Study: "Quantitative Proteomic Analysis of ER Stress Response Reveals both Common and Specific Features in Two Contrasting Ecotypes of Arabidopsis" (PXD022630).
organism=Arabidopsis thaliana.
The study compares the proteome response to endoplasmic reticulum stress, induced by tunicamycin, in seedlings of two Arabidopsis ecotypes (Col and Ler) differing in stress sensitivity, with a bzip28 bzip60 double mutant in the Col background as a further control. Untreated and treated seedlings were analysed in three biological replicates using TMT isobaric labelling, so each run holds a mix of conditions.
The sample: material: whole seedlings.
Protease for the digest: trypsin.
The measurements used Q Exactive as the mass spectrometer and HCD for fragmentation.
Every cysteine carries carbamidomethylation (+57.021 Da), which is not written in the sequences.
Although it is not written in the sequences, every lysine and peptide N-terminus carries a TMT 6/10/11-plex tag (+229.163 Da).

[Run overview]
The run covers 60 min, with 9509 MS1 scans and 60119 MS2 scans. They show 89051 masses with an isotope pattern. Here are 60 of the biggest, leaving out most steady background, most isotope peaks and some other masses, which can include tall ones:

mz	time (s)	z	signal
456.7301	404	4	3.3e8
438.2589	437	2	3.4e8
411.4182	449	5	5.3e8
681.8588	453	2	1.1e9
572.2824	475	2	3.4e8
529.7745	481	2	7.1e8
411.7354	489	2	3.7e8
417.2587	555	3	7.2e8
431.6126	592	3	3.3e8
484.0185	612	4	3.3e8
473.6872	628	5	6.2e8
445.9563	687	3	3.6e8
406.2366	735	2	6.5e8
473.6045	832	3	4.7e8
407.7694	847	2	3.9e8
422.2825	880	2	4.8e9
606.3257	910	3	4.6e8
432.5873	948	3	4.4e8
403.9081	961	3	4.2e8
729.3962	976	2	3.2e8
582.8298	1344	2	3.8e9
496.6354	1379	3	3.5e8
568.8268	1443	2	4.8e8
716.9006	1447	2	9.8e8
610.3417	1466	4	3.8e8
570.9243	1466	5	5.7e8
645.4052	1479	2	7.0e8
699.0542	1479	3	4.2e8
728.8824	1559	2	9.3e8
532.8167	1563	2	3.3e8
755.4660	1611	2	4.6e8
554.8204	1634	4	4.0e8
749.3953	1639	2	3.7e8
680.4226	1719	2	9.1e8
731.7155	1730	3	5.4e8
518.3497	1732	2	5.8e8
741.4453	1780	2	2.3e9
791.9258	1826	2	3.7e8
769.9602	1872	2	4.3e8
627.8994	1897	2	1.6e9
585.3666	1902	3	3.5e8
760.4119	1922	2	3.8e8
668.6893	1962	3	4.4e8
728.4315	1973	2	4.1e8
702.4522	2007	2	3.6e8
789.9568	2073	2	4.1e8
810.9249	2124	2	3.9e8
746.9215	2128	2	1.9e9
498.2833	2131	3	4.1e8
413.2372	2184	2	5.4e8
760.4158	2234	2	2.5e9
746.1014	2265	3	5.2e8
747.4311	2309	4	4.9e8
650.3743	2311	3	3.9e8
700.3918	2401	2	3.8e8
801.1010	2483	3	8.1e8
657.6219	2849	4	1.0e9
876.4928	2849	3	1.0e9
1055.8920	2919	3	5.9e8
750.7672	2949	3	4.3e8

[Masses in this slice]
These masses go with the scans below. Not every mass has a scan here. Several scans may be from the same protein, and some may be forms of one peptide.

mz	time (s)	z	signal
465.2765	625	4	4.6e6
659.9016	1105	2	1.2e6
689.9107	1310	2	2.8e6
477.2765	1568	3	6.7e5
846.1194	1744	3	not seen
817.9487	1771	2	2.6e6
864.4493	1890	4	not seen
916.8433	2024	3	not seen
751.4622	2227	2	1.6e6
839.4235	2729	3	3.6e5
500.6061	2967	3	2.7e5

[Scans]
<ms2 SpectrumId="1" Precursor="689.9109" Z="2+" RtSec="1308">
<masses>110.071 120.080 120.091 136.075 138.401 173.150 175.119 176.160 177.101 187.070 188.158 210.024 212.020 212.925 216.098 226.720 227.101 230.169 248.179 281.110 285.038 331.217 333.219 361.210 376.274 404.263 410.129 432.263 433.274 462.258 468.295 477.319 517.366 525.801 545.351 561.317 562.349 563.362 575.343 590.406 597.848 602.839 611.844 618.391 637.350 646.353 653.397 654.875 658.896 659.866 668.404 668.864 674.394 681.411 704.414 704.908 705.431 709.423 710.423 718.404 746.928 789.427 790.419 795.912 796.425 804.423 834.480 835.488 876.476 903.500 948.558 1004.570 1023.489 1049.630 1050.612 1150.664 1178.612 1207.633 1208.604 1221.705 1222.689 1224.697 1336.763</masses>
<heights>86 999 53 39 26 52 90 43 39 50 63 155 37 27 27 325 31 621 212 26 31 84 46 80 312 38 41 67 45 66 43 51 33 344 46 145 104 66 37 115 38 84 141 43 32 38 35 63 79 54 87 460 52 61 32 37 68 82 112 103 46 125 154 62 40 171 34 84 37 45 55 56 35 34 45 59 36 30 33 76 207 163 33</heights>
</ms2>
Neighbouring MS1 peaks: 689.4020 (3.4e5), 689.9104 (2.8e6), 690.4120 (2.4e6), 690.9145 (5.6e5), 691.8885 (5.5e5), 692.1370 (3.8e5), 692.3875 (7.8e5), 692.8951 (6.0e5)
Peak annotations: [(376.274, "y_1"), (477.319, "y_2"), (590.406, "y_3"), (705.431, "y_4"), (834.480, "y_5"), (331.217, "b_1"), (432.263, "b_2"), (545.351, "b_3"), (674.394, "b_4"), (789.427, "b_5"), (404.263, "a_2"), (517.366, "a_3"), (681.411, "precursor-NH3 2+"), (230.169, "whole tag")]
Match: TTIEDLTK 90%
Source protein: WIT1/2 N-terminal helical bundle domain-containing protein (AXX17_At2g28560, A0A178VW20)

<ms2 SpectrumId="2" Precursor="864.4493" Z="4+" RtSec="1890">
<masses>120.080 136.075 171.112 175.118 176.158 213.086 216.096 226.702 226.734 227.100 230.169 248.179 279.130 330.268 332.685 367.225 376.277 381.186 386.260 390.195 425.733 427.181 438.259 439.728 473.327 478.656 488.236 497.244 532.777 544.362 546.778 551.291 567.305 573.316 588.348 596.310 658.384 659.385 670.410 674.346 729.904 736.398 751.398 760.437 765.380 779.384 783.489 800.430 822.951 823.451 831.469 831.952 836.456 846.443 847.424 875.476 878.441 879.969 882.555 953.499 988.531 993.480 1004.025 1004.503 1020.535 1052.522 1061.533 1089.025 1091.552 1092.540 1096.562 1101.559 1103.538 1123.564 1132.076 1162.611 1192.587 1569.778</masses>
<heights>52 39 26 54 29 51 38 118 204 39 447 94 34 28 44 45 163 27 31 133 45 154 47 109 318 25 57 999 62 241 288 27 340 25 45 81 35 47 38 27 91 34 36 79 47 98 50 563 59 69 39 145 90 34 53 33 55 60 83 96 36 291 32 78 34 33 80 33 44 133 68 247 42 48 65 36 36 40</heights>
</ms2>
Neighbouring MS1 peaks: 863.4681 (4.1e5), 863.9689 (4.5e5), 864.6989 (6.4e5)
Peak annotations: [(376.277, "y_1"), (473.327, "y_2"), (544.362, "y_3"), (659.385, "y_4"), (760.437, "y_5"), (875.476, "y_6"), (1004.503, "y_7"), (1101.559, "y_8"), (551.291, "y_8 2+"), (729.904, "y_9 2+"), (822.951, "y_10 2+"), (879.969, "y_11 2+"), (953.499, "y_12 2+"), (1004.025, "y_13 2+"), (1096.562, "y_15 2+"), (1132.076, "y_16 2+"), (367.225, "b_1"), (438.259, "b_2"), (567.305, "b_3"), (332.685, "b_4 2+"), (779.384, "b_5"), (390.195, "b_5 2+"), (878.441, "b_6"), (439.728, "b_6 2+"), (993.480, "b_7"), (497.244, "b_7 2+"), (1092.540, "b_8"), (546.778, "b_8 2+"), (596.310, "b_9 2+"), (1052.522, "y_14-NH3 2+"), (1123.564, "y_16-NH3 2+"), (381.186, "b_5-H2O 2+"), (488.236, "b_7-H2O 2+"), (751.398, "a_5"), (171.112, "internal VA"), (213.086, "internal PD"), (216.096, "internal NT"), (227.100, "internal EP"), (427.181, "internal PDVD"), (658.384, "internal NWK"), (120.080, "immonium F"), (230.169, "whole tag"), (823.451, "y_10 2+ isotope")]
Match: HAEPDVDVVAANTFNWKPEDTDAPK as its M+1 isotope 98%
Source protein: Protein VASCULAR ASSOCIATED DEATH 1, chloroplastic (VAD1, F4HVW5)

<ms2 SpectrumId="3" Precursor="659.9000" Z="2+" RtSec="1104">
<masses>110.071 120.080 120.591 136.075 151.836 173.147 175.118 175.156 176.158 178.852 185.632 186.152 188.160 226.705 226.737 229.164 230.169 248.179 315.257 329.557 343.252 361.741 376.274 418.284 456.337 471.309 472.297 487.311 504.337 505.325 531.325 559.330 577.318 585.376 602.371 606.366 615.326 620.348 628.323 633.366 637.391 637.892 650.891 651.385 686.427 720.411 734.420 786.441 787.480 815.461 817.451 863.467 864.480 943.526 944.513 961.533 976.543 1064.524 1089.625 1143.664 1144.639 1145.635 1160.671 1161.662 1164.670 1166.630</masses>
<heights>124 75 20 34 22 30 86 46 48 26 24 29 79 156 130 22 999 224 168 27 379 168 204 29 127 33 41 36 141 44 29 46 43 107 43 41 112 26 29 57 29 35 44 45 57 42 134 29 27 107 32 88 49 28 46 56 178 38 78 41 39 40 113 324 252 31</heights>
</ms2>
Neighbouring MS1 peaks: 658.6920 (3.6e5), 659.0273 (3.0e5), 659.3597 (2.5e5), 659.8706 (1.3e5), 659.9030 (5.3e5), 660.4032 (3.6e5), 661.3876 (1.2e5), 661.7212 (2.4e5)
Peak annotations: [(376.274, "y_1"), (504.337, "y_2"), (633.366, "y_3"), (734.420, "y_4"), (863.467, "y_5"), (976.543, "y_6"), (343.252, "b_1"), (456.337, "b_2"), (585.376, "b_3"), (686.427, "b_4"), (815.461, "b_5"), (943.526, "b_6"), (487.311, "y_2-NH3"), (315.257, "a_1"), (787.480, "a_5"), (650.891, "precursor-H2O 2+"), (651.385, "precursor-NH3 2+"), (230.169, "whole tag"), (864.480, "y_5 isotope")]
Match: LLETEQK 99%
Source protein: WIT1/2 N-terminal helical bundle domain-containing protein (AXX17_At2g28560, A0A178VW20)

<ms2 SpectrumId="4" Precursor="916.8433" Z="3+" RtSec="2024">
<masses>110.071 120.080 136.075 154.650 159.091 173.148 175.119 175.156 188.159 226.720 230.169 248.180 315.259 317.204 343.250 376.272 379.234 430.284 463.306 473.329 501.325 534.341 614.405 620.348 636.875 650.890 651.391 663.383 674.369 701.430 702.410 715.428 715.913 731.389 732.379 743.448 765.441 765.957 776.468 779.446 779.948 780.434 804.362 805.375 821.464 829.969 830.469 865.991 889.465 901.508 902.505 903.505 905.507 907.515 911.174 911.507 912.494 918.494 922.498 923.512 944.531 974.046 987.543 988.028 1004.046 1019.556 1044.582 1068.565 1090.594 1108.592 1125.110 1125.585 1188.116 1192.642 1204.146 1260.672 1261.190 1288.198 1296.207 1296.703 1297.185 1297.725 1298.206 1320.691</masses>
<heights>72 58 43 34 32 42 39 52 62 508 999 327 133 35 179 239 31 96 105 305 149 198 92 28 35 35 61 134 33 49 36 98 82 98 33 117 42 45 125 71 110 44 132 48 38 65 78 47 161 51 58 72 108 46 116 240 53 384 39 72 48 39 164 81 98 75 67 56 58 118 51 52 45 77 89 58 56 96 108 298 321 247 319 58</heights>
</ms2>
Peak annotations: [(376.272, "y_1"), (463.306, "y_2"), (534.341, "y_3"), (663.383, "y_4"), (776.468, "y_5"), (905.507, "y_6"), (1019.556, "y_7"), (1090.594, "y_8"), (903.505, "y_12 2+"), (343.250, "b_1"), (430.284, "b_2"), (501.325, "b_3"), (614.405, "b_4"), (743.448, "b_5"), (650.890, "b_8 2+"), (715.428, "b_9 2+"), (779.446, "b_10 2+"), (829.969, "b_11 2+"), (922.498, "b_13 2+"), (821.464, "b_11-NH3 2+"), (315.259, "a_1"), (473.329, "a_3"), (911.174, "precursor-NH3 3+"), (230.169, "whole tag"), (779.948, "b_10 2+ isotope"), (830.469, "b_11 2+ isotope"), (911.507, "precursor-NH3 3+ isotope")]
Match: LSALEAEKEQTANELEASK 99%
Source protein: WIT1/2 N-terminal helical bundle domain-containing protein (AXX17_At2g28560, A0A178VW20)

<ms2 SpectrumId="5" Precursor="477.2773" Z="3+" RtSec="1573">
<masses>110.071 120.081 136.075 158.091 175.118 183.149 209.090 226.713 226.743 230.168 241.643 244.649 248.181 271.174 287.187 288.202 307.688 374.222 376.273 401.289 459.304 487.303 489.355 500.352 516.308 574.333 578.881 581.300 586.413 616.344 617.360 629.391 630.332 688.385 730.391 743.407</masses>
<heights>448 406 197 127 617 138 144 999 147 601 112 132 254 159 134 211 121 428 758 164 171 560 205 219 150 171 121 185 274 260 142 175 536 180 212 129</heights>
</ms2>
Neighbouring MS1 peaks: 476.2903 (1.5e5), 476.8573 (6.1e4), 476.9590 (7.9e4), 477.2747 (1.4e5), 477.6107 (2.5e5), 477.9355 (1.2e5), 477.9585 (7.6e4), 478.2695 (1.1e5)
Peak annotations: [(175.118, "y_1"), (288.202, "y_2"), (401.289, "y_3"), (500.352, "y_4"), (629.391, "y_5"), (374.222, "b_2"), (487.303, "b_3"), (616.344, "b_4"), (730.391, "b_5"), (158.091, "y_1-NH3"), (271.174, "y_2-NH3"), (459.304, "a_3"), (230.168, "whole tag")]
Match: SGLENAEVLIR 99%
Source protein: Vesicle transport v-SNARE 11 (VTI11, Q9SEL6)

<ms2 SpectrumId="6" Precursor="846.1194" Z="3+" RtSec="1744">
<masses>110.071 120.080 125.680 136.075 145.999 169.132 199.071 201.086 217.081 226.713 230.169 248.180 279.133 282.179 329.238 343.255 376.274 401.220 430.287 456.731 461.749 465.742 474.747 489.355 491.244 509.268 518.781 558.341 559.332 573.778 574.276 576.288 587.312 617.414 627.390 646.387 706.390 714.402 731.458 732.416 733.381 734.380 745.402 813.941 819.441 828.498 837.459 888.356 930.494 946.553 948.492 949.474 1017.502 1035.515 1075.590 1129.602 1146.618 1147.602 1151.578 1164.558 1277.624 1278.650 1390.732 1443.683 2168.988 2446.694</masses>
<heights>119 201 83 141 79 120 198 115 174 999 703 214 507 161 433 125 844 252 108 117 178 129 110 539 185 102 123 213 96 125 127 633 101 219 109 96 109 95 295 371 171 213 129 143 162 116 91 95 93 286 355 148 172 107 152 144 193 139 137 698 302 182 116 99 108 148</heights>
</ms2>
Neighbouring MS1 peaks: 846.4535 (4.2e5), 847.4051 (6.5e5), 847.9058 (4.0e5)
Peak annotations: [(376.274, "y_1"), (489.355, "y_2"), (617.414, "y_3"), (731.458, "y_4"), (946.553, "y_6"), (1075.590, "y_7"), (1146.618, "y_8"), (430.287, "b_2"), (558.341, "b_3"), (732.416, "b_5"), (819.441, "b_6"), (948.492, "b_7"), (1035.515, "b_8"), (1164.558, "b_9"), (1277.624, "b_10"), (1390.732, "b_11"), (1129.602, "y_8-NH3"), (714.402, "b_5-H2O"), (1017.502, "b_8-H2O"), (230.169, "whole tag"), (1147.602, "y_8 isotope")]
Match: SLQSSSESELLAETNNQLK 99%
Source protein: WIT1/2 N-terminal helical bundle domain-containing protein (AXX17_At2g28560, A0A178VW20)

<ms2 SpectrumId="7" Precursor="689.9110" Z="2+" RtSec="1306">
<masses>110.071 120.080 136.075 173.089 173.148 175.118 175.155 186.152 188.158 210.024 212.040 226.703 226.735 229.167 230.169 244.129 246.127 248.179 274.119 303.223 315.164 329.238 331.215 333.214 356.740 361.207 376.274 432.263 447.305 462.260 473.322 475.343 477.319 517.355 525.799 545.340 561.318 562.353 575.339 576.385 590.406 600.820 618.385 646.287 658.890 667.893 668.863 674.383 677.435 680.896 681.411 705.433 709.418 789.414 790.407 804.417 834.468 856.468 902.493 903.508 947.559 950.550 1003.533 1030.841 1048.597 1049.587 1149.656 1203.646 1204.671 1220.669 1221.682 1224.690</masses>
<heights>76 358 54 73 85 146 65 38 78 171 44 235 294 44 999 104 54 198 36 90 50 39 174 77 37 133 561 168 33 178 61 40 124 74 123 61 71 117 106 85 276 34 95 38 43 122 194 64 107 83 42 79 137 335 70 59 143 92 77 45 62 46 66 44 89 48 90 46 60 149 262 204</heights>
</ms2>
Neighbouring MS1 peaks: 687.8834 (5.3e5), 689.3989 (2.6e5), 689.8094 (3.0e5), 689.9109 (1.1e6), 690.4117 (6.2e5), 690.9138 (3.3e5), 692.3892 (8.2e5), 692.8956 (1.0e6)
The same precursor as scan 1 and at about the same time. Shared peaks include that scan's b_3, b_4, b_5, y_1, y_2, y_3, y_4 and y_5.
Peak annotations: [(376.274, "y_1"), (477.319, "y_2"), (590.406, "y_3"), (705.433, "y_4"), (834.468, "y_5"), (947.559, "y_6"), (1048.597, "y_7"), (331.215, "b_1"), (432.263, "b_2"), (545.340, "b_3"), (674.383, "b_4"), (789.414, "b_5"), (902.493, "b_6"), (1003.533, "b_7"), (303.223, "a_1"), (517.355, "a_3"), (680.896, "precursor-H2O 2+"), (681.411, "precursor-NH3 2+"), (230.169, "whole tag"), (790.407, "b_5 isotope"), (903.508, "b_6 isotope"), (1049.587, "y_7 isotope")]
Match: TTIEDLTK 99%
Source protein: WIT1/2 N-terminal helical bundle domain-containing protein (AXX17_At2g28560, A0A178VW20)

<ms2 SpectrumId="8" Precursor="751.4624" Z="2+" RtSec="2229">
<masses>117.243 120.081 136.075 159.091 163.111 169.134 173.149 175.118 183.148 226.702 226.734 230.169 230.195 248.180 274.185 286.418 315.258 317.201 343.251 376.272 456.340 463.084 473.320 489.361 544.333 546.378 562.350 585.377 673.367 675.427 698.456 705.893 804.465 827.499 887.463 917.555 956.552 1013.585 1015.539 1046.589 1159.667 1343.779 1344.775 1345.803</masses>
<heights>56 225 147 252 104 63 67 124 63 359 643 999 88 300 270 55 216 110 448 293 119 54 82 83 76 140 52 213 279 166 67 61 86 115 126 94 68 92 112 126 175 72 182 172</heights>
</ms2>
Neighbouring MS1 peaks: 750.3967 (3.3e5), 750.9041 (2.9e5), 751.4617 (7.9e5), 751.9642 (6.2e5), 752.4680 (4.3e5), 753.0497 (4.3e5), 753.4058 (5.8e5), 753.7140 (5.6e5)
Peak annotations: [(376.272, "y_1"), (489.361, "y_2"), (546.378, "y_3"), (675.427, "y_4"), (804.465, "y_5"), (917.555, "y_6"), (1046.589, "y_7"), (1159.667, "y_8"), (343.251, "b_1"), (456.340, "b_2"), (585.377, "b_3"), (698.456, "b_4"), (827.499, "b_5"), (956.552, "b_6"), (1013.585, "b_7"), (315.258, "a_1"), (230.169, "whole tag")]
Match: LIELEEGLK 99%
Source protein: WIT1/2 N-terminal helical bundle domain-containing protein (AXX17_At2g28560, A0A178VW20)

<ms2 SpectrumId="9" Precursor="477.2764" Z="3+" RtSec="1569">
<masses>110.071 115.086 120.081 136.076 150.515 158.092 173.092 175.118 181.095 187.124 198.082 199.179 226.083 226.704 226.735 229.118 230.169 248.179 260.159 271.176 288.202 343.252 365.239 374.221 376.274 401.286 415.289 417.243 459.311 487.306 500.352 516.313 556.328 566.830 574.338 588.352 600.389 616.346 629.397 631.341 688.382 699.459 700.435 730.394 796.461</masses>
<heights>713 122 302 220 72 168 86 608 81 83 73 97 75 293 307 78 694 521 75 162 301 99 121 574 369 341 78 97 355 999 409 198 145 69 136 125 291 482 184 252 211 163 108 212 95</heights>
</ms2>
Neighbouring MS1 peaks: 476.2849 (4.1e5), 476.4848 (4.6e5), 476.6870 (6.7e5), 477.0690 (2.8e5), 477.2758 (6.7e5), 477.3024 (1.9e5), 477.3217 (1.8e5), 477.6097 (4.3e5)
Same precursor as scan 5 and at about the same time. The peaks in common include that scan's b_3, b_4, b_5, y_1, y_2, y_3, y_4 and y_5.
Peak annotations: [(175.118, "y_1"), (288.202, "y_2"), (401.286, "y_3"), (500.352, "y_4"), (629.397, "y_5"), (700.435, "y_6"), (374.221, "b_2"), (487.306, "b_3"), (616.346, "b_4"), (730.394, "b_5"), (158.092, "y_1-NH3"), (271.176, "y_2-NH3"), (796.461, "y_7-H2O"), (459.311, "a_3"), (588.352, "a_4"), (229.118, "internal EV"), (230.169, "whole tag")]
Match: SGLENAEVLIR 99%
Source protein: Vesicle transport v-SNARE 11 (VTI11, Q9SEL6)

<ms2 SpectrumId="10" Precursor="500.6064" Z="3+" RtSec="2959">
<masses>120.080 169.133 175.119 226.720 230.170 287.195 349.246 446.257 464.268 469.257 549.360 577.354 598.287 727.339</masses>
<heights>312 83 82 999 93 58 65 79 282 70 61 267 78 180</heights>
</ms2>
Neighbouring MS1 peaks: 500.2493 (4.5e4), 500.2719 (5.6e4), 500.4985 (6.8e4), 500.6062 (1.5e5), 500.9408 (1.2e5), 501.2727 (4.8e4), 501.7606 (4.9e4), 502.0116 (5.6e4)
Peak annotations: [(175.119, "y_1"), (469.257, "y_3"), (598.287, "y_4"), (727.339, "y_5"), (464.268, "b_2"), (577.354, "b_3"), (446.257, "b_2-H2O"), (349.246, "a_1"), (549.360, "a_3"), (120.080, "immonium F"), (230.170, "whole tag")]
Match: FSIPVEEFFR 99%
Source protein: Protein VASCULAR ASSOCIATED DEATH 1, chloroplastic (VAD1, F4HVW5)

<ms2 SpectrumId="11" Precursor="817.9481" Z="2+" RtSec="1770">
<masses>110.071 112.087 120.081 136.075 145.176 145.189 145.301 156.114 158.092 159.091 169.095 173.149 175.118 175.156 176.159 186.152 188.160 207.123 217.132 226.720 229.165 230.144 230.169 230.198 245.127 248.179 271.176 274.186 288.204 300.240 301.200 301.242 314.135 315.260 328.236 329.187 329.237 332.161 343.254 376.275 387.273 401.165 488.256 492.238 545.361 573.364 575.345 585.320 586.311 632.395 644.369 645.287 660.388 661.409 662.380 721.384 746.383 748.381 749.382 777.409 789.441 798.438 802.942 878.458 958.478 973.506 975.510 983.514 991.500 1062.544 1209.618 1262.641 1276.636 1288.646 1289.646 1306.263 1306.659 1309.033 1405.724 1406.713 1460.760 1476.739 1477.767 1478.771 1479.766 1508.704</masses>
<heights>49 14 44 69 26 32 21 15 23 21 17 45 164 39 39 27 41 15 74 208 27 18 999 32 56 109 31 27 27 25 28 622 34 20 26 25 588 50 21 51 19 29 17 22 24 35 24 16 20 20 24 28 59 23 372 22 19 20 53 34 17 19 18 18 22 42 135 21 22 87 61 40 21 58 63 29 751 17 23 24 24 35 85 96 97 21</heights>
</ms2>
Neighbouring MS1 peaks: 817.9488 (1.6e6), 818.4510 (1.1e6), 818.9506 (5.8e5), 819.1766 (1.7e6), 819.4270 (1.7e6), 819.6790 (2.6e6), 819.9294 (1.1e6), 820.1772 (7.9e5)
Peak annotations: [(175.118, "y_1"), (288.204, "y_2"), (387.273, "y_3"), (575.345, "y_5"), (662.380, "y_6"), (777.409, "y_7"), (878.458, "y_8"), (975.510, "y_9"), (488.256, "y_9 2+"), (1062.544, "y_10"), (1209.618, "y_11"), (1306.659, "y_12"), (329.237, "b_1"), (573.364, "b_3"), (660.388, "b_4"), (973.506, "b_7"), (1460.760, "b_12"), (158.092, "y_1-NH3"), (271.176, "y_2-NH3"), (644.369, "y_6-H2O"), (958.478, "y_9-NH3"), (1288.646, "y_12-H2O"), (1289.646, "y_12-NH3"), (301.242, "a_1"), (545.361, "a_3"), (632.395, "a_4"), (217.132, "internal PF-CO"), (245.127, "internal PF"), (314.135, "internal PTD"), (332.161, "internal PFS"), (401.165, "internal SPTD"), (645.287, "internal PFSPTD"), (112.087, "immonium R-NH3"), (120.081, "immonium F"), (230.169, "whole tag")]
Match: VPFSPTDSSTVLR 99%
Source protein: N(6)-adenosine-methyltransferase MT-A70-like (MTA, O82486)

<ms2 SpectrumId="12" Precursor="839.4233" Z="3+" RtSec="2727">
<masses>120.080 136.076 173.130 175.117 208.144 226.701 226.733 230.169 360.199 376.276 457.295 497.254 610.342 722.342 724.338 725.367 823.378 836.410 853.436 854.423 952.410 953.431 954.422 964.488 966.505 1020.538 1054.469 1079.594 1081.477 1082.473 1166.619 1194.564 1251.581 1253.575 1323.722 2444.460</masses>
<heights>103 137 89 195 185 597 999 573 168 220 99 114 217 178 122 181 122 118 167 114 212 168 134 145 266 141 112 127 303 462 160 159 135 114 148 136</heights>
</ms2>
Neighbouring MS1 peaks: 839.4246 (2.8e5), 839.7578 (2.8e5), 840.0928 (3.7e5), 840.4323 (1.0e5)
Peak annotations: [(175.117, "y_1"), (360.199, "y_3"), (497.254, "y_4"), (610.342, "y_5"), (725.367, "y_6"), (853.436, "y_7"), (966.505, "y_8"), (1079.594, "y_9"), (1166.619, "y_10"), (722.342, "b_4"), (823.378, "b_5"), (952.410, "b_6"), (1081.477, "b_7"), (1194.564, "b_8"), (1251.581, "b_9"), (836.410, "y_7-NH3"), (230.169, "whole tag")]
Match: TMMETEEIGVSILQDLHGQR 99%
Source protein: Vesicle transport v-SNARE 11 (VTI11, Q9SEL6)

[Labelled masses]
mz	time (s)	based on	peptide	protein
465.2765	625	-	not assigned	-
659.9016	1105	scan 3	LLETEQK	WIT1/2 N-terminal helical bundle domain-containing protein (A0A178VW20)
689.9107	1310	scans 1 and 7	TTIEDLTK	WIT1/2 N-terminal helical bundle domain-containing protein (A0A178VW20)
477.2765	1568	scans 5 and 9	SGLENAEVLIR	VTI11
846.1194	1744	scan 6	SLQSSSESELLAETNNQLK	WIT1/2 N-terminal helical bundle domain-containing protein (A0A178VW20)
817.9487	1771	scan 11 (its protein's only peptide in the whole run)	VPFSPTDSSTVLR	MTA (rests on one peptide)
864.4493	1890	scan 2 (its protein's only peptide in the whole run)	HAEPDVDVVAANTFNWKPEDTDAPK as its M+1 isotope	VAD1 (rests on one peptide)
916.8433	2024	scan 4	LSALEAEKEQTANELEASK	WIT1/2 N-terminal helical bundle domain-containing protein (A0A178VW20)
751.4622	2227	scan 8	LIELEEGLK	WIT1/2 N-terminal helical bundle domain-containing protein (A0A178VW20)
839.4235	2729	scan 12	TMMETEEIGVSILQDLHGQR	VTI11
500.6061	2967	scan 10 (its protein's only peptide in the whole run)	FSIPVEEFFR	VAD1 (rests on one peptide)

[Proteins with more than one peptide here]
- Scans 1, 3, 4, 6, 7 and 8: 5 peptides of WIT1/2 N-terminal helical bundle domain-containing protein (AXX17_At2g28560, A0A178VW20). These scans cover residues 200-208, 301-307, 885-903 and 1032-1058 of its 1333 residues.
- Scans 2 and 10: 2 peptides of Protein VASCULAR ASSOCIATED DEATH 1, chloroplastic (VAD1, F4HVW5). These scans cover residues 244-268 and 281-290 of its 598 residues.
- Scans 5, 9 and 12: 2 peptides of Vesicle transport v-SNARE 11 (VTI11, Q9SEL6). These scans cover residues 43-53 and 143-162 of its 221 residues.